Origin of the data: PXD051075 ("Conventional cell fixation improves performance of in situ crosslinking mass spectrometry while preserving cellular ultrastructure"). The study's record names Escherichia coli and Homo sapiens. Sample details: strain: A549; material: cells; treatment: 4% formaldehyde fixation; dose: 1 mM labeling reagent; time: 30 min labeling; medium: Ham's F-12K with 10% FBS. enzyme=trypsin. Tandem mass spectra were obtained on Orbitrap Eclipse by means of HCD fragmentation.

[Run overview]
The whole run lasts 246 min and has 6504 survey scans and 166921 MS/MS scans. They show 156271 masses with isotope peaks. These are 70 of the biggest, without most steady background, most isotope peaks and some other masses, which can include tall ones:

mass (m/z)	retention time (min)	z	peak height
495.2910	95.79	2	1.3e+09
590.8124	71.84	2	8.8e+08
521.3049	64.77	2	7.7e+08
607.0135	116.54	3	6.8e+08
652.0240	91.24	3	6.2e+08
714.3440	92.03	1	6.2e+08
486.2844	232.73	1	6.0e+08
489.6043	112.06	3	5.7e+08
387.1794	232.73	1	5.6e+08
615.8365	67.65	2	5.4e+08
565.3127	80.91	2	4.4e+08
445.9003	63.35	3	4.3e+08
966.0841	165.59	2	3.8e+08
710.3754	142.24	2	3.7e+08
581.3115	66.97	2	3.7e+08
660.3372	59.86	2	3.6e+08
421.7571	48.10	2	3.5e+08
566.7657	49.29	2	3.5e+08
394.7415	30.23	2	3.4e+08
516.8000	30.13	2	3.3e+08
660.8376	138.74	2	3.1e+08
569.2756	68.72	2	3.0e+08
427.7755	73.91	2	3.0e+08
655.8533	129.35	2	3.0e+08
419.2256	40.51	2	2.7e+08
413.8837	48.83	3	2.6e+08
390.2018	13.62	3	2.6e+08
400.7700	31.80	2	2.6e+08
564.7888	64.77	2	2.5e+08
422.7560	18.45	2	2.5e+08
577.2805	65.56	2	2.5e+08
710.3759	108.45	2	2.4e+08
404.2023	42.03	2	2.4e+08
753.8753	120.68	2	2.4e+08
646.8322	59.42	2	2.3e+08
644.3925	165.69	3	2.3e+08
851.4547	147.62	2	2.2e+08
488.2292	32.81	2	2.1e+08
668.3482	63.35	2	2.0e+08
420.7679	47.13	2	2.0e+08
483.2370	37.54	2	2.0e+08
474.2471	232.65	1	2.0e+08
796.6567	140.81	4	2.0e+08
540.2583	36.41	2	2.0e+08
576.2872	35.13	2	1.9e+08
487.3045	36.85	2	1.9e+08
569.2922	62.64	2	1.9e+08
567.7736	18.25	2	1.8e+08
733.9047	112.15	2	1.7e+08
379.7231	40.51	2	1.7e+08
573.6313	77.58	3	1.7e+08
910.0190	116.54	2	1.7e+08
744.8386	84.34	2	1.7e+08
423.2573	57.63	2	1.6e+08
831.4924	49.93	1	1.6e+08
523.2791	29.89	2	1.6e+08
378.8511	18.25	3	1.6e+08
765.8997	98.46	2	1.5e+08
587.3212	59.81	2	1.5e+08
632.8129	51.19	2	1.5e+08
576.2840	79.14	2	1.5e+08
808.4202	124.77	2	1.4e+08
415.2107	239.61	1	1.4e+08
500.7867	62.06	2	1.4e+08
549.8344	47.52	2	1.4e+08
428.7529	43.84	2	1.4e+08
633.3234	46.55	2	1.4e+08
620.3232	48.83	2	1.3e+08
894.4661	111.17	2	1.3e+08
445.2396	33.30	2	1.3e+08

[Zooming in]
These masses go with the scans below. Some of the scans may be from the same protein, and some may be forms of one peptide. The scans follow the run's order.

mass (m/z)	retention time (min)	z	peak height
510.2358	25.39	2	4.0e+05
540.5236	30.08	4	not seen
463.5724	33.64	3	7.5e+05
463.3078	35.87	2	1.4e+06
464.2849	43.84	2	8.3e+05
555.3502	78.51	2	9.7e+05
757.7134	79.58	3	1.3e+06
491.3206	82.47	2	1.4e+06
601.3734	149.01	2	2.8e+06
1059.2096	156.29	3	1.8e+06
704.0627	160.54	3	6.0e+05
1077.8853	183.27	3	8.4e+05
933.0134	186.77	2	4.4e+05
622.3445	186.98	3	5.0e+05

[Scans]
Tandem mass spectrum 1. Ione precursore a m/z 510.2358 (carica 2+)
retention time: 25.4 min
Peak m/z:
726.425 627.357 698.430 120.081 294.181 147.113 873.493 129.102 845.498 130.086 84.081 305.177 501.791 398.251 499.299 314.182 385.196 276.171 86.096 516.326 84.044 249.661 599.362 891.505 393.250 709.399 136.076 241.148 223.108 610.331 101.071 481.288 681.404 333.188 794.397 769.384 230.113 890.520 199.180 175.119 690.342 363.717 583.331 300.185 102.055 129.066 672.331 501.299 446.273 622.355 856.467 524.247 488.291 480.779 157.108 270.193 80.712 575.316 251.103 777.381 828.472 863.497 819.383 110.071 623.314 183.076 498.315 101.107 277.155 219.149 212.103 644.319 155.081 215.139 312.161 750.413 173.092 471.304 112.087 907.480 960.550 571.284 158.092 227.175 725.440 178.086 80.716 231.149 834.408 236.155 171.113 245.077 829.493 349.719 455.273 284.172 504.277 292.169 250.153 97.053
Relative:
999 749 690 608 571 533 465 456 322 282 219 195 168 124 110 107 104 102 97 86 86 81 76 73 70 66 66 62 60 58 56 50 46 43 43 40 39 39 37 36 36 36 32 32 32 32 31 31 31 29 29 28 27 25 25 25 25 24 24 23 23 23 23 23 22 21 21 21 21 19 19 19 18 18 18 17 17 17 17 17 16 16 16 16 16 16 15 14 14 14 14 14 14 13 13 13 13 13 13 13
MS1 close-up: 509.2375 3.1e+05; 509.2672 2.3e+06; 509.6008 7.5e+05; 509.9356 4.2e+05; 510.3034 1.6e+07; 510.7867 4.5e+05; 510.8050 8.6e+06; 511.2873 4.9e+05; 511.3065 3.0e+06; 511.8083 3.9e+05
Leading candidate: EAEDELSAR - high, 90%
Protein: Lon protease homolog, mitochondrial (LONP1, P36776)
Marked peaks:
84.044  imm E-H2O
86.096  imm L/I
102.055  a1
112.087  imm R-NH3
157.108  y1-H2O
158.092  y1-NH3
173.092  a2
175.119  y1
183.076  b2-H2O
333.188  y3
446.273  y4
575.316  y5
672.331  y6-H2O
690.342  y6
819.383  y7
Probable second peptide in the scan: RLQTQVFK (2+), giving y1 147.113, b2 270.193, y2 294.181, y3 393.250, b3 398.251, b4 499.299, y5 622.355, b5 627.357, b6 726.425, y6 750.413, y7 863.497, b7 873.493

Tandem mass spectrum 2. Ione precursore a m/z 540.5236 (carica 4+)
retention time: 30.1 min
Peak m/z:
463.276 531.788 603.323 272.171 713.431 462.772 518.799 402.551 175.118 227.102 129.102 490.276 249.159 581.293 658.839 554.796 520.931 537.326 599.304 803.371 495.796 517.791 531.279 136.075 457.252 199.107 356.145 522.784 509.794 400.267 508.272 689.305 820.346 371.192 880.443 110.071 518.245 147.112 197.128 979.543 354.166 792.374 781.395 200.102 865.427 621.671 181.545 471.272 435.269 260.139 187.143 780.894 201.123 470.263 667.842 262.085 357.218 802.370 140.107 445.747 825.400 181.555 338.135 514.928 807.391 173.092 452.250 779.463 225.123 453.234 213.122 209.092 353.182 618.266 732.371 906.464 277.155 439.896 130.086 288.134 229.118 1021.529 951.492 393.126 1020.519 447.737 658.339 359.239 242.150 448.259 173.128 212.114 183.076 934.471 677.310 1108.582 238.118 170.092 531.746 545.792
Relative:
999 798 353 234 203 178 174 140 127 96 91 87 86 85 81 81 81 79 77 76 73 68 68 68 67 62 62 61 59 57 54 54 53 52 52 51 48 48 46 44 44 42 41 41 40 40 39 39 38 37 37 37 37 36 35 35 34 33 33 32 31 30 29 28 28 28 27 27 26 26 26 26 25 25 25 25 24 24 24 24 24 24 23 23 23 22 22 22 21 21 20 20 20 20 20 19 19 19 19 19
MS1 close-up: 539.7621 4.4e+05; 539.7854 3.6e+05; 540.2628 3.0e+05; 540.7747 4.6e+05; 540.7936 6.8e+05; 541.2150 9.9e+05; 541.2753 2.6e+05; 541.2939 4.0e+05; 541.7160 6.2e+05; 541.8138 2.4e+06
Leading candidate: QLEVEPEEPEAENKHKPR - very high, 99%
Protein: Lon protease homolog, mitochondrial (LONP1, P36776)
Marked peaks:
110.071  imm H
175.118  y1
225.123  b2-NH3
242.150  b2
272.171  y2
338.135  int EPE-H2O
353.182  b3-H2O
354.166  b3-NH3
356.145  int EPE
371.192  b3
400.267  y3
402.551  y10³⁺
445.747  y7-H2O²⁺
452.250  b4-H2O
453.234  b4-NH3
470.263  b4
490.276  y8²⁺
520.931  y13³⁺
537.326  y4
545.792  y9-H2O²⁺
554.796  y9²⁺
581.293  b5-H2O
599.304  b5
603.323  y10²⁺
658.839  y11-H2O²⁺
667.842  y11²⁺
732.371  y12²⁺
779.463  y6
780.894  y13²⁺
781.395  y13²⁺+i
803.371  b14-NH3²⁺
807.391  b7-H2O
825.400  b7
979.543  y8
1108.582  y9
Probable second peptide in the scan: NM[+15.9949]MAAC[+57.0215]DPR (2+), giving b2 262.085, b3 393.126, y5 618.266, y6 689.305, y7 820.346

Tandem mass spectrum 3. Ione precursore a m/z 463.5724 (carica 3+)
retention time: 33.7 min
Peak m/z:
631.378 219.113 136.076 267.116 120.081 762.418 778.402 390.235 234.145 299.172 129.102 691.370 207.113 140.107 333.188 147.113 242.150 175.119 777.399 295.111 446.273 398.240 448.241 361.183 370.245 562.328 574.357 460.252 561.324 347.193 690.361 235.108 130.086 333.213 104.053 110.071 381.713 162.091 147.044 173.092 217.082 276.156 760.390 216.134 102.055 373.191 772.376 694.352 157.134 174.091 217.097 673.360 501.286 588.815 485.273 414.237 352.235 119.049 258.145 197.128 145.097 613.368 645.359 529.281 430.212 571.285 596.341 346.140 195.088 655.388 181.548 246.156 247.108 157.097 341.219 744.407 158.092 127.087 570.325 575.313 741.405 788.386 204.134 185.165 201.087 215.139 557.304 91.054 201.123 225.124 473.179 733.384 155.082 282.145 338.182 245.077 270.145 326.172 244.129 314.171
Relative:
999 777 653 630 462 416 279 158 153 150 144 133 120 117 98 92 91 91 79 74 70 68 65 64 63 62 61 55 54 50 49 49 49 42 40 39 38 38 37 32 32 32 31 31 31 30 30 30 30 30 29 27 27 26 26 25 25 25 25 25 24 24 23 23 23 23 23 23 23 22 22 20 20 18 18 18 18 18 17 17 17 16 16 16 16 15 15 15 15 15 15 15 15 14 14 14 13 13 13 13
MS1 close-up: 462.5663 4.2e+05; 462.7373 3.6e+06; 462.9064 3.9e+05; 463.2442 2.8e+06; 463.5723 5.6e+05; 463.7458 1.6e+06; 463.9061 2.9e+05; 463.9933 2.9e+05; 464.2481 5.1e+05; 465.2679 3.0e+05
Leading candidate: GK[+56.0262]KEAEDELSAR - very low, 25%
Protein: Lon protease homolog, mitochondrial (LONP1, P36776), if the peptide is right
Marked peaks:
102.055  imm E
158.092  y1-NH3
175.119  y1
225.124  b2-NH3
242.150  b2
246.156  y2
333.188  y3
352.235  b3-H2O
370.245  b3
446.273  y4
557.304  y5-H2O
570.325  b5
575.313  y5

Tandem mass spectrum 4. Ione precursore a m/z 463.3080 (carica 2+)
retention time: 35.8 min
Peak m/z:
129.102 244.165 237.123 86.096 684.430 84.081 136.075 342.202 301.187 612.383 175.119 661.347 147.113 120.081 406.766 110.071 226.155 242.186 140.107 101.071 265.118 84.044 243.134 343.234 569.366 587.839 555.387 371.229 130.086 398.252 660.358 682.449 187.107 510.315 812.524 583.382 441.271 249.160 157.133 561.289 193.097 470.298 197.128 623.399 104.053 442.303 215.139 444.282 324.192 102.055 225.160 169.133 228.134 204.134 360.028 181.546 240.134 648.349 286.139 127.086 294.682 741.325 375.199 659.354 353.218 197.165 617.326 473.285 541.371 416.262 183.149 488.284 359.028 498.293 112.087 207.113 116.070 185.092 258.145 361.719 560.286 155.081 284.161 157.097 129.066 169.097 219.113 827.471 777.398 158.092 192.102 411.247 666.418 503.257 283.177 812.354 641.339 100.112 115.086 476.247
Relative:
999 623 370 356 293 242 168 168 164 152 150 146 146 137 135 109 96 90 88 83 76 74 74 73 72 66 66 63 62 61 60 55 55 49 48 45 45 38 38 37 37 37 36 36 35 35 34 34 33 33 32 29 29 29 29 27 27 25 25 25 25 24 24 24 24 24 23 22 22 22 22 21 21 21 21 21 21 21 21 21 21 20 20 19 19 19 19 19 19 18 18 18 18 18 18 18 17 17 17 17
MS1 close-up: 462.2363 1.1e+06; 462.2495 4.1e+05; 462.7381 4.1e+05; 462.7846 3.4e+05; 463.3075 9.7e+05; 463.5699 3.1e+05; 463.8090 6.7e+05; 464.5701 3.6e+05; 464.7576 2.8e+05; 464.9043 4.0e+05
Leading candidate: LKELVVPK - very high, 99%
Protein: Lon protease homolog, mitochondrial (LONP1, P36776)
Marked peaks:
84.044  imm E-H2O
84.081  imm K-NH3
86.096  imm L/I
102.055  imm E
129.102  y1-H2O
130.086  y1-NH3
147.113  y1
225.160  b2-NH3
226.155  y2-H2O
242.186  b2
244.165  y2
324.192  int ELV-H2O
342.202  int ELV
343.234  y3
353.218  b3-H2O
371.229  b3
398.252  y7-NH3²⁺
406.766  y7²⁺
441.271  int ELVV
442.303  y4
470.298  int KELV
555.387  y5
583.382  b5
666.418  y6-H2O
682.449  b6
684.430  y6
812.524  y7
Probable second peptide in the scan: LRQENMELAER (3+), giving y1 175.119, y3 375.199, y4 488.284, y5 617.326, b5 641.339

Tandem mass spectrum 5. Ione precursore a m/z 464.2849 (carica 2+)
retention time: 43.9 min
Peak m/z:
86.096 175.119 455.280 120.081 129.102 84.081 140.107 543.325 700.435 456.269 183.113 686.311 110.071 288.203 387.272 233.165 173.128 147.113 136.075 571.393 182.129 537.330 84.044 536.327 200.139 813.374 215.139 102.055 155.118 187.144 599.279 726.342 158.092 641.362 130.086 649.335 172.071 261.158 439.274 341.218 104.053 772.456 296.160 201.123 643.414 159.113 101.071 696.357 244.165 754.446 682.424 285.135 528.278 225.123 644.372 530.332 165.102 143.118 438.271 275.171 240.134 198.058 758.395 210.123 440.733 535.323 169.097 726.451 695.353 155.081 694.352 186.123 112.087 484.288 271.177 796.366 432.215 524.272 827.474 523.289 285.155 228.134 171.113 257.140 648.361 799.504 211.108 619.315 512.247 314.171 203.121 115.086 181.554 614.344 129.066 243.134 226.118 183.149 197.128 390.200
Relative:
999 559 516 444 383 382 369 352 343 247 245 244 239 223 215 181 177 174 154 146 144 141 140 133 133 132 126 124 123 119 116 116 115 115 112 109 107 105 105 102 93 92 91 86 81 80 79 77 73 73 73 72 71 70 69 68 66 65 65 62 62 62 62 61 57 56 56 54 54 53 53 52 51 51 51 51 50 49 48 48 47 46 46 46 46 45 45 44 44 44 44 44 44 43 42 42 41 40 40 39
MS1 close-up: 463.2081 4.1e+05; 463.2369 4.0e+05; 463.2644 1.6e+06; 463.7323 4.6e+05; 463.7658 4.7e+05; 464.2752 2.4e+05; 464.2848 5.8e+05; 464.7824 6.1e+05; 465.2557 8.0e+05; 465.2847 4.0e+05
Leading candidate: QVEK[+56.0262]VLR - high, 90%
Protein: Lon protease homolog, mitochondrial (LONP1, P36776)
Marked peaks:
84.044  imm E-H2O
86.096  imm L/I
101.071  a1
102.055  imm E
112.087  imm R-NH3
158.092  y1-NH3
175.119  y1
200.139  a2
210.123  b2-H2O
211.108  b2-NH3
228.134  b2
271.177  y2-NH3
288.203  y2
387.272  y3
455.280  precursor-H2O²⁺
523.289  b4-H2O
524.272  b4-NH3
571.393  y4
682.424  y5-H2O
700.435  y5
799.504  y6

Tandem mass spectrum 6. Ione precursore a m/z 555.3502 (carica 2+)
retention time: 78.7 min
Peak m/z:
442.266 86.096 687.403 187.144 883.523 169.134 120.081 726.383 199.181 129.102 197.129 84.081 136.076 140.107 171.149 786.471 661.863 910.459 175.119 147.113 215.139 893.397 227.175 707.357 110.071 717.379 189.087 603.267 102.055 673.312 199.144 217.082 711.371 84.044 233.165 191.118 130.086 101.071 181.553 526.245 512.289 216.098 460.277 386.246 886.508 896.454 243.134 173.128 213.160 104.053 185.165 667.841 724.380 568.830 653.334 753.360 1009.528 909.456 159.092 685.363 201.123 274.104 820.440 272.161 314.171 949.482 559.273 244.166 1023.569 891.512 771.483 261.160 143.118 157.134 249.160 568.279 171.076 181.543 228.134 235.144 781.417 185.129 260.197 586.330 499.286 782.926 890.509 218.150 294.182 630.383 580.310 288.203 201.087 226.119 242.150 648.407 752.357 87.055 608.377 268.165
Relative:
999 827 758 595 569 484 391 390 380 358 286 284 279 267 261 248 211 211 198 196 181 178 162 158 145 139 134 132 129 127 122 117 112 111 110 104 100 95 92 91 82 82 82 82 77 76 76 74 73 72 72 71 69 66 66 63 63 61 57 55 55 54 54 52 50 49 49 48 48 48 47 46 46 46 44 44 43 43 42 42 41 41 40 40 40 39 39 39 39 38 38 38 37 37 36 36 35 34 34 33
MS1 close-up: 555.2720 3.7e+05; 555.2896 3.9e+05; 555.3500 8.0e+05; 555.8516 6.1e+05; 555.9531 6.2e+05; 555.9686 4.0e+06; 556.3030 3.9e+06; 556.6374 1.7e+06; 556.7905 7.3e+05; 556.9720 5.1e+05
Leading candidate: ILPVGGIK[+56.0262]EK - moderate, 80%
Protein: Lon protease homolog, mitochondrial (LONP1, P36776), if the peptide is right
Marked peaks:
84.044  imm E-H2O
84.081  imm K-NH3
86.096  imm L/I
102.055  imm E
129.102  y1-H2O
130.086  y1-NH3
147.113  y1
199.181  a2
227.175  b2
228.134  int GGI
442.266  y8²⁺
460.277  y3
608.377  int PVGGIK[+56.0262]
630.383  y5
687.403  y6
786.471  y7
883.523  y8

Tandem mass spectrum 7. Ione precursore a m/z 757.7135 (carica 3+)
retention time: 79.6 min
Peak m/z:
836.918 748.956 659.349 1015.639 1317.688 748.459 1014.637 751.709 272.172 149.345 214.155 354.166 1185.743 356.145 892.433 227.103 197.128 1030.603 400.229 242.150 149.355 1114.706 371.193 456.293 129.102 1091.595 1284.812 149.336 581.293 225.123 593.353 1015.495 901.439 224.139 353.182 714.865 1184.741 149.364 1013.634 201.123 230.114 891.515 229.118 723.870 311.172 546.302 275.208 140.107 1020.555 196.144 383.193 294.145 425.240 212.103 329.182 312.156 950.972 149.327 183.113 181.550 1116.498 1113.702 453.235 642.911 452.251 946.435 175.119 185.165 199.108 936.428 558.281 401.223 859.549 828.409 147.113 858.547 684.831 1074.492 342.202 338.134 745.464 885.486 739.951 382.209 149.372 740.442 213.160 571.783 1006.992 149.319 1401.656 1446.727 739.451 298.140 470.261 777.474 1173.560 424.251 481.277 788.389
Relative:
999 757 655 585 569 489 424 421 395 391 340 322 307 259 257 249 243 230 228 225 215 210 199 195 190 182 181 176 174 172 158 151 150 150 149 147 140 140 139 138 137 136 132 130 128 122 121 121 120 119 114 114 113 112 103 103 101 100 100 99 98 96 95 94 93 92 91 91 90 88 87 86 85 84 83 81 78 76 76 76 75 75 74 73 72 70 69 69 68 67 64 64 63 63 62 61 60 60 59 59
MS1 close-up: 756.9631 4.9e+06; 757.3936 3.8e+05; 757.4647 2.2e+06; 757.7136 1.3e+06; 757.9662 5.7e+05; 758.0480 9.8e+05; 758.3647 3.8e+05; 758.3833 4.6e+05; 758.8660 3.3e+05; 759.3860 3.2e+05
Against scan 2, the neutral mass is about 112.05 Da heavier. The peaks in common include scan 2's b2, b3, b4, y1 and y2. Moved by the same mass, divided by the ion's charge: that scan's y6 to 891.515, y8 to 1091.595, y8²⁺ to 546.302, y10²⁺ to 659.349, y11²⁺ to 723.870.
Leading candidate: QLEVEPEEPEAENK[+56.0262]HK[+56.0262]PR - high, 90%
Protein: Lon protease homolog, mitochondrial (LONP1, P36776)
Marked peaks:
175.119  y1
199.108  int EP-CO
201.123  int EV-CO
214.155  a2
224.139  b2-H2O
225.123  b2-NH3
227.103  int EP
229.118  int EV
242.150  b2
272.172  y2
298.140  int PEA
338.134  int EPE-H2O
342.202  int LEV
353.182  b3-H2O
354.166  b3-NH3
356.145  int EPE
371.193  b3
452.251  b4-H2O
453.235  b4-NH3
456.293  y3
470.261  b4
546.302  y8²⁺
581.293  b5-H2O
593.353  y4
659.349  y10²⁺
714.865  y11-H2O²⁺
723.870  y11²⁺
751.709  precursor-H2O³⁺
777.474  y5
788.389  y12²⁺
828.409  y13-NH3²⁺
836.918  y13²⁺
891.515  y6
892.433  y14-H2O²⁺
901.439  y14²⁺
936.428  b8-H2O
950.972  y15²⁺
1015.495  y16²⁺
1020.555  y7
1091.595  y8
1317.688  y10
1446.727  y11

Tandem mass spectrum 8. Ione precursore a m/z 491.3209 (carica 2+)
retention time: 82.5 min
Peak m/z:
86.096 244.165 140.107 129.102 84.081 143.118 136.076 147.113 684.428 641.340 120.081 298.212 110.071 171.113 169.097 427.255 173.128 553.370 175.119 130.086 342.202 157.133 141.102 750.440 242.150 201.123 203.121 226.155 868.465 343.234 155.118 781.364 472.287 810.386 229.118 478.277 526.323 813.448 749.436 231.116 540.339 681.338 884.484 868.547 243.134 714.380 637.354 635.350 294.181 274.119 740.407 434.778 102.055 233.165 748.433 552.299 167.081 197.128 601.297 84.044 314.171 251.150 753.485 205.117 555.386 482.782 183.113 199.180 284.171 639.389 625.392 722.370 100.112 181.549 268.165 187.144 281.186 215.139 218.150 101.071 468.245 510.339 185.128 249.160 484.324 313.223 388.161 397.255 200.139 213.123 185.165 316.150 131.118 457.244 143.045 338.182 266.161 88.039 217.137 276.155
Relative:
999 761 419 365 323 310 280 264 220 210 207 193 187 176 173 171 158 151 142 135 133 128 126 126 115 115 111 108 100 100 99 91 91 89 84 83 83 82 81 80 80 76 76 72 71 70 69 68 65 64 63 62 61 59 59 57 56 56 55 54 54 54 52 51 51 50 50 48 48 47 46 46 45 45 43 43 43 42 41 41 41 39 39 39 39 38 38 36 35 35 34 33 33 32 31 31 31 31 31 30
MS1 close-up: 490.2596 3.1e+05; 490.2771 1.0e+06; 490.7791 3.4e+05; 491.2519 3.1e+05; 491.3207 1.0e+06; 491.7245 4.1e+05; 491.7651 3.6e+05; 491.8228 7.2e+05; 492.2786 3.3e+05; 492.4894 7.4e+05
Relative to scan 4, the neutral mass is about 56.03 Da heavier. Recurring here: that scan's y1, y2, y3, y5 and y6. Moved by the same mass, divided by the ion's charge: scan 4's b2 to 298.212, b3 to 427.255, y7 to 868.547, y7²⁺ to 434.778.
Leading candidate: LK[+56.0262]ELVVPK - high, 90%
Protein: Lon protease homolog, mitochondrial (LONP1, P36776)
Marked peaks:
84.044  imm E-H2O
84.081  imm K-NH3
86.096  imm L/I
102.055  imm E
129.102  y1-H2O
130.086  y1-NH3
147.113  y1
226.155  y2-H2O
244.165  y2
281.186  b2-NH3
298.212  b2
342.202  int ELV
343.234  y3
427.255  b3
434.778  y7²⁺
526.323  int K[+56.0262]ELV
540.339  b4
555.386  y5
684.428  y6
868.547  y7

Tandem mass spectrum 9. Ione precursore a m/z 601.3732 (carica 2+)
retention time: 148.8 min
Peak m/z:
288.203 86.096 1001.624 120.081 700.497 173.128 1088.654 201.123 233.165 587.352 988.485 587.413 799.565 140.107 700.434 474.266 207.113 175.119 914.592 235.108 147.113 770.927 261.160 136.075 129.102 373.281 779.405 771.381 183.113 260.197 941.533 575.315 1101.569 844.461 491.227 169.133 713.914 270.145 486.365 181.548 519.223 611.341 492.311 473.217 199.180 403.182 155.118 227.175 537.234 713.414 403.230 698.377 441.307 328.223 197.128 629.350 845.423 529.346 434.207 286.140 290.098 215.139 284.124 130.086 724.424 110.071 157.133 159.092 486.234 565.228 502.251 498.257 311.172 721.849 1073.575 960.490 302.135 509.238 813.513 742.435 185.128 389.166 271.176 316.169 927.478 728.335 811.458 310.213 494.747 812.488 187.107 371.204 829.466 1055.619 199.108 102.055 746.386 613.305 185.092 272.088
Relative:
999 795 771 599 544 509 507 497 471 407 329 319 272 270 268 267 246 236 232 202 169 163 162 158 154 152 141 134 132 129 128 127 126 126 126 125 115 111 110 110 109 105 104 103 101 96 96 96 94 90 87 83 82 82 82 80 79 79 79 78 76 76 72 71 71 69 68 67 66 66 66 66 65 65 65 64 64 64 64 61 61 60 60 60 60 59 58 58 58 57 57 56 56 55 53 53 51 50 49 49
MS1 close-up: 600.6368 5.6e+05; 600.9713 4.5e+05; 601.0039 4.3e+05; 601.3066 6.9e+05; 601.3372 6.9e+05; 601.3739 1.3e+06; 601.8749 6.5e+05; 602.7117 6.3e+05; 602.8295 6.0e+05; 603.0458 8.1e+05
Leading candidate: LSSDVLTLLIK - very high, 99%
Protein: Lon protease homolog, mitochondrial (LONP1, P36776)
Marked peaks:
86.096  imm L/I
129.102  y1-H2O
130.086  y1-NH3
147.113  y1
173.128  a2
183.113  b2-H2O
201.123  b2
260.197  y2
270.145  b3-H2O
272.088  int SSD-H2O
284.124  int SDV-H2O
290.098  int SSD
302.135  int SDV
310.213  int LTL-H2O
328.223  int LTL
373.281  y3
389.166  int SSDV
403.182  b4
441.307  int LTLL
486.365  y4
492.311  y9-H2O²⁺
502.251  b5
587.413  y5
698.377  b7-H2O
700.497  y6
799.565  y7
811.458  b8-H2O
829.466  b8
914.592  y8
1001.624  y9
1088.654  y10
Probable second peptide in the scan: AYLPVNESFGFTADLR (3+), giving y1 175.119, b2 235.108, y2 288.203, y3 403.230, y4 474.266, y5 575.315, y7 779.405

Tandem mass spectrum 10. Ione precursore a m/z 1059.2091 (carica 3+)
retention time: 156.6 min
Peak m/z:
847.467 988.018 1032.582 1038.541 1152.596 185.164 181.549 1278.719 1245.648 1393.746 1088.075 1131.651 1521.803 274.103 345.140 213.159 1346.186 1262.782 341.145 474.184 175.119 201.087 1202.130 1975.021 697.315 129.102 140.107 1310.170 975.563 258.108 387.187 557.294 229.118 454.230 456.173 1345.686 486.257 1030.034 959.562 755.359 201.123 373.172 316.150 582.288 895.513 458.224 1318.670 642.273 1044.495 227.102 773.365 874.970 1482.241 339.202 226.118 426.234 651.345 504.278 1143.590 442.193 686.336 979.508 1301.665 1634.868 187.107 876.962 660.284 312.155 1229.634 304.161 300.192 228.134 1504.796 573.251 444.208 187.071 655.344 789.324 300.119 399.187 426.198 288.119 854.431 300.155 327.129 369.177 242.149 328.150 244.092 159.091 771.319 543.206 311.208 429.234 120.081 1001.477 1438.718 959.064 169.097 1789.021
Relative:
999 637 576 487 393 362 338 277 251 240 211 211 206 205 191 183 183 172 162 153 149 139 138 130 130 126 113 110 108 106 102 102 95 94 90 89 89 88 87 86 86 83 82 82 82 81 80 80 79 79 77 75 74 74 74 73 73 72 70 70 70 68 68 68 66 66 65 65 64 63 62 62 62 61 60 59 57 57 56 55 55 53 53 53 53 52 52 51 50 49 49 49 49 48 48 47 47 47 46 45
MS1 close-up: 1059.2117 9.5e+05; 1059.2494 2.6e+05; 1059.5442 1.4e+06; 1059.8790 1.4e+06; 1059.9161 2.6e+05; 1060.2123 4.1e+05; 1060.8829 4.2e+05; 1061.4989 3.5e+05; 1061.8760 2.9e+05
Leading candidate: IVSGEAESVEVTPENLQDFVGKPVFTVER - very high, 99%
Protein: Lon protease homolog, mitochondrial (LONP1, P36776)
Marked peaks:
120.081  imm F
169.097  int VS-H2O
175.119  y1
185.164  a2
187.071  int GE
187.107  int VS
201.087  int EA
201.123  int VT
213.159  b2
227.102  int PE
228.134  int NL
229.118  int VE
242.149  int LQ
244.092  int EN
258.108  int GEA
274.103  int SGE
288.119  int AES
300.192  b3
304.161  y2
316.150  int ESV
328.150  int TPE
339.202  b4-H2O
341.145  int PEN
345.140  int SGEA
373.172  int VSGE
387.187  int AESV
429.234  int VEVT
442.193  int TPEN
454.230  int PENL
486.257  b5
504.278  y4
557.294  b6
582.288  int PENLQ
651.345  y5
686.336  b7
697.315  int PENLQD
755.359  b8-H2O
773.365  b8
847.467  y7
854.431  b9-H2O
874.970  y15²⁺
975.563  y8
979.508  y17-NH3²⁺
988.018  y17²⁺
1001.477  b10
1030.034  y18-NH3²⁺
1032.582  y9
1038.541  y18²⁺
1088.075  y19²⁺
1131.651  y10
1143.590  y20-H2O²⁺
1152.596  y20²⁺
1202.130  y21²⁺
1245.648  y22²⁺
1278.719  y11
1301.665  y23-NH3²⁺
1310.170  y23²⁺
1345.686  y24²⁺
1346.186  y24²⁺+i
1393.746  y12
1438.718  y26²⁺
1482.241  y27²⁺
1521.803  y13
1975.021  y17

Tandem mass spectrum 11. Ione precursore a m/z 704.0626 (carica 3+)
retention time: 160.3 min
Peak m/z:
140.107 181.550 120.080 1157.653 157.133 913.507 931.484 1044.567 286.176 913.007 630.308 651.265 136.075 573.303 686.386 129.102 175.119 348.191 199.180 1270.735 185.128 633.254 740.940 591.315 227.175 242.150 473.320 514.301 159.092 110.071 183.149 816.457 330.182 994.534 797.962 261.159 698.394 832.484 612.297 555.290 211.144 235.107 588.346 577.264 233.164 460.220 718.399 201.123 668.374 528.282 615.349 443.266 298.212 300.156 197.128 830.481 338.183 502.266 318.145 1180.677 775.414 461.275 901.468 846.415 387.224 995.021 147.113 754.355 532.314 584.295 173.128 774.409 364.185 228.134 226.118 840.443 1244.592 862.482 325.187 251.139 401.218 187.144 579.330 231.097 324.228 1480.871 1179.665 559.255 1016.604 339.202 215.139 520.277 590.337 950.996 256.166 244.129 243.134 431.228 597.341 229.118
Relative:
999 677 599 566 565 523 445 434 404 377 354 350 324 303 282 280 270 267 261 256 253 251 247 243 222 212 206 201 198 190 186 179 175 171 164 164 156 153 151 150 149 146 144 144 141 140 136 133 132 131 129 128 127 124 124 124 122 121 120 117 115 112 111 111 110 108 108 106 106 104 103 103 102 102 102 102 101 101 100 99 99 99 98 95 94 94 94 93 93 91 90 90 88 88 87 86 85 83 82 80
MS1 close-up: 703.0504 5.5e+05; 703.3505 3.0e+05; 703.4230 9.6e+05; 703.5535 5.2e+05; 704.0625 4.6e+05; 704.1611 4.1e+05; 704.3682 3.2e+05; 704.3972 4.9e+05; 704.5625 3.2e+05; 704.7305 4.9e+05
Leading candidate: TK[+56.0262]TENPLILIDEVDKIGR - high, 90%
Protein: Lon protease homolog, mitochondrial (LONP1, P36776)
Marked peaks:
175.119  y1
286.176  b2
324.228  int PLI
325.187  int NPL
364.185  b6²⁺
387.224  b3
473.320  y4
579.330  y10²⁺
588.346  y5
612.297  b5-H2O
630.308  b5
698.394  precursor-NH3³⁺
740.940  y13²⁺
797.962  y14²⁺
816.457  y7
840.443  b7
862.482  y15²⁺
913.007  y16²⁺
913.507  y16²⁺+i
931.484  y8
1044.567  y9
1157.653  y10
1270.735  y11
1480.871  y13

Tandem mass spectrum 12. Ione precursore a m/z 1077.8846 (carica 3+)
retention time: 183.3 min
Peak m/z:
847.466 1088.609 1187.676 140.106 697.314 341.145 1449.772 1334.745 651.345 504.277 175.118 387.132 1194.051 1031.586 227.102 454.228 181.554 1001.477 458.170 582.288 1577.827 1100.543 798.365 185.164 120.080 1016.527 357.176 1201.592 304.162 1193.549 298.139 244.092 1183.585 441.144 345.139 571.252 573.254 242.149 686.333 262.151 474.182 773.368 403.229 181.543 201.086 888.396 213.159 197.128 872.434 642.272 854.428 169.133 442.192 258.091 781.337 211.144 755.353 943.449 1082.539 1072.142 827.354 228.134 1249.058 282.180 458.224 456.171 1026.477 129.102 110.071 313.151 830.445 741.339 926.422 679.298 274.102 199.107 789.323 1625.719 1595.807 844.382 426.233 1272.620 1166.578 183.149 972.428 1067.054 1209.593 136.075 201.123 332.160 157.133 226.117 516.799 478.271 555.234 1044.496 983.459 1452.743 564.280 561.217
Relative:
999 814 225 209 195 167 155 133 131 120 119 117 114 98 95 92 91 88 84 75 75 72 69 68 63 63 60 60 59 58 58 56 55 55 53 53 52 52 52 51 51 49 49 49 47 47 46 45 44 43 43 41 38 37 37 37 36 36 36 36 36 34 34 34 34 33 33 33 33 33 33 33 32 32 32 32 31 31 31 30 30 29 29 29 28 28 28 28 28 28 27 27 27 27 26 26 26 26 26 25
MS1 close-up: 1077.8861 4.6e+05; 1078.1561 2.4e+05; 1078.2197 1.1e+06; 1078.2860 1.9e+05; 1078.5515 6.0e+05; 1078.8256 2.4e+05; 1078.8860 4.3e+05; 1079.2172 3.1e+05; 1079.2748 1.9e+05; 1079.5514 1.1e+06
Relative to scan 10, the neutral mass is about 56.03 Da heavier. Recurring here: that scan's b7, b8, b10, y1, y2, y4, y5 and y7. Shifted by that mass: that scan's y8 to 1031.586, y9 to 1088.609, y10 to 1187.676, y11 to 1334.745, y12 to 1449.772.
Leading candidate: IVSGEAESVEVTPENLQDFVGK[+56.0262]PVFTVER - high, 90%
Protein: Lon protease homolog, mitochondrial (LONP1, P36776)
Marked peaks:
120.080  imm F
169.133  int PV-CO
175.118  y1
185.164  a2
197.128  int PV
199.107  int TP
201.086  int EA
201.123  int VT
213.159  b2
227.102  int PE
228.134  int NL
242.149  int LQ
244.092  int EN
274.102  int SGE
282.180  b3-H2O
304.162  y2
341.145  int PEN
345.139  int SGEA
357.176  int ENL
403.229  y3
442.192  int TPEN
454.228  int PENL
504.277  y4
582.288  int PENLQ
651.345  y5
686.333  b7
697.314  int PENLQD
755.353  b8-H2O
773.368  b8
830.445  y7-NH3
847.466  y7
854.428  b9-H2O
872.434  b9
983.459  b10-H2O
1001.477  b10
1031.586  y8
1082.539  b11-H2O
1088.609  y9
1100.543  b11
1183.585  b12-H2O
1187.676  y10
1201.592  b12
1334.745  y11
1449.772  y12
1577.827  y13

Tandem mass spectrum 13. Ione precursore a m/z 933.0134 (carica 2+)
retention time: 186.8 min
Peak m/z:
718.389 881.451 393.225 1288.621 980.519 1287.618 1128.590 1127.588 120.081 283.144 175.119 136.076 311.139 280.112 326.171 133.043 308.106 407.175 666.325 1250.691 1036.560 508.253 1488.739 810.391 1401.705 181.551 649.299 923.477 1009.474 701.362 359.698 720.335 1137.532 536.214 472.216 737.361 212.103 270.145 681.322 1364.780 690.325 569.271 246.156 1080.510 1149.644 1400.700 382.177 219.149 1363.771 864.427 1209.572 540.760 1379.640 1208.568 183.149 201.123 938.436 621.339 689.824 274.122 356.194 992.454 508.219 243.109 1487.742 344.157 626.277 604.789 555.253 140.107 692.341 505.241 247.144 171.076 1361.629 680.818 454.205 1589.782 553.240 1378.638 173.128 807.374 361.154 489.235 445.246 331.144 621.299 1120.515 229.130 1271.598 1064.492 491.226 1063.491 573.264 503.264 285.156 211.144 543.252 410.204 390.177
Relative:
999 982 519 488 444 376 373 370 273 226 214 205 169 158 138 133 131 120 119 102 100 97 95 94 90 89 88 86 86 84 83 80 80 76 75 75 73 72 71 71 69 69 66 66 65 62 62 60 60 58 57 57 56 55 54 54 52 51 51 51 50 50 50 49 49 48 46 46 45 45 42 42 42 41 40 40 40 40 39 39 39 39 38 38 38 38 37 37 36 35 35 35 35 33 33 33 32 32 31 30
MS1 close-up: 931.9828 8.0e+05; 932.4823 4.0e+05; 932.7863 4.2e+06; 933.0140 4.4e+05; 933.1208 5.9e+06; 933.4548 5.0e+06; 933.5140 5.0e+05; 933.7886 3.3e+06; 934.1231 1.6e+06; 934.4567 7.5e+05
Leading candidate: LSSDVLTLLIK[+56.0262]QYC[+57.0215]R - low, 40%
Protein: Lon protease homolog, mitochondrial (LONP1, P36776), if the peptide is right
Marked peaks:
133.043  imm C(cam)
136.076  imm Y
173.128  a2
175.119  y1
201.123  b2
270.145  b3-H2O
626.277  y4
810.391  y5
923.477  y6
1036.560  y7
1149.644  y8
1250.691  y9
1363.771  y10
1364.780  y10+i

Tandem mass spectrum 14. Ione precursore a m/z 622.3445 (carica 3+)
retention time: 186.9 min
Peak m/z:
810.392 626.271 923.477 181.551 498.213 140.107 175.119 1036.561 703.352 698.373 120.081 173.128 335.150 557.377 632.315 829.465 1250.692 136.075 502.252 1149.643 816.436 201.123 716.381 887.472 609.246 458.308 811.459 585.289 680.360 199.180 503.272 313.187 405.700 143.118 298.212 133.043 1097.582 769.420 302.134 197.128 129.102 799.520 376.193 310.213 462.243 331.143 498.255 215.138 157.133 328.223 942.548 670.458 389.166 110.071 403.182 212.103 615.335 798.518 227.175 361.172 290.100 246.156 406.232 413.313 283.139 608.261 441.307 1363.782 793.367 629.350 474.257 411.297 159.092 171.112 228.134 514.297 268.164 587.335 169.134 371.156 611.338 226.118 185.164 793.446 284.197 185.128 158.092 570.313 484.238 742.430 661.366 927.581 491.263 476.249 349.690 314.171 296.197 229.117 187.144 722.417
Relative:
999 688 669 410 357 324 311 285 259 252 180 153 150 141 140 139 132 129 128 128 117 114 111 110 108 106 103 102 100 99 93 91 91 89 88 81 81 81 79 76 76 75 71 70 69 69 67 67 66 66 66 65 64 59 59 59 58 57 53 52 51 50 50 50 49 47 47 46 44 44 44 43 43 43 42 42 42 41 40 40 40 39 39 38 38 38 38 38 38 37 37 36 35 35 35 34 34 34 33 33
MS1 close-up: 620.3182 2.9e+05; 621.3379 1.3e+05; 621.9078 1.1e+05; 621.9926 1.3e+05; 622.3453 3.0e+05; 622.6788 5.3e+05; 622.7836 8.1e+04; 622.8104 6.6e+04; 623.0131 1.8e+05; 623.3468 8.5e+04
Against scan 9, this peptide measures about 663.28 Da heavier. Recurring here: that scan's b2, b4, b5 and b8. Moved by the same mass: scan 9's y1 to 810.392 (y5 here), y2 to 923.477 (y6 here), y3 to 1036.561 (y7 here), y4 to 1149.643 (y8 here), y5 to 1250.692 (y9 here).
Leading candidate: LSSDVLTLLIK[+56.0262]QYC[+57.0215]R - high, 90%
Protein: Lon protease homolog, mitochondrial (LONP1, P36776)
Marked peaks:
133.043  imm C(cam)
136.075  imm Y
158.092  y1-NH3
173.128  a2
175.119  y1
187.144  int LT-CO
197.128  int LT-H2O
199.180  int LL-CO
201.123  b2
215.138  int LT
227.175  int LL
290.100  int SSD
298.212  int IK[+56.0262]
302.134  int SDV
310.213  int LTL-H2O
313.187  int K[+56.0262]Q
328.223  int LTL
335.150  y2
389.166  int SSDV
403.182  b4
405.700  y5²⁺
411.297  int LIK[+56.0262]
441.307  int LTLL
462.243  y6²⁺
474.257  a5
476.249  int K[+56.0262]QY
484.238  b5-H2O
498.213  y3
502.252  b5
608.261  y4-H2O
609.246  y4-NH3
615.335  b6
626.271  y4
698.373  b7-H2O
716.381  b7
793.367  y5-NH3
810.392  y5
811.459  b8-H2O
829.465  b8
923.477  y6
942.548  b9
1036.561  y7
1149.643  y8
1250.692  y9
1363.782  y10

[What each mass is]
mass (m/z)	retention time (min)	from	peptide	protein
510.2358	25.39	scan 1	EAEDELSAR	LONP1
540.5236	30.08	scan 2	QLEVEPEEPEAENKHKPR	LONP1
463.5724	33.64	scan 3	GK[+56.0262]KEAEDELSAR (only a guess)	LONP1, if the peptide is right
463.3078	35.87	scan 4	LKELVVPK	LONP1
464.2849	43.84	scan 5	QVEK[+56.0262]VLR	LONP1
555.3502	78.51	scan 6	ILPVGGIK[+56.0262]EK (uncertain)	LONP1, if the peptide is right
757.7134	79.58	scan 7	QLEVEPEEPEAENK[+56.0262]HK[+56.0262]PR	LONP1
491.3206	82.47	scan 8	LK[+56.0262]ELVVPK	LONP1
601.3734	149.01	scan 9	LSSDVLTLLIK	LONP1
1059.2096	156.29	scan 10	IVSGEAESVEVTPENLQDFVGKPVFTVER	LONP1
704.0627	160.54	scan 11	TK[+56.0262]TENPLILIDEVDKIGR	LONP1
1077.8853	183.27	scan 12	IVSGEAESVEVTPENLQDFVGK[+56.0262]PVFTVER	LONP1
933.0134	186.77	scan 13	LSSDVLTLLIK[+56.0262]QYC[+57.0215]R (only a guess)	LONP1, if the peptide is right
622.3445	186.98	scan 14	LSSDVLTLLIK[+56.0262]QYC[+57.0215]R	LONP1

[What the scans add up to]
- Scans 1, 2, 4, 5, 7, 8, 9, 10, 11, 12 and 14: 8 peptides of Lon protease homolog, mitochondrial (LONP1, P36776). These scans cover residues 219-236, 245-253, 425-432, 580-597, 691-705, 715-721 and 727-755 of its 959 residues. Scans 3, 6 and 13 may belong here too.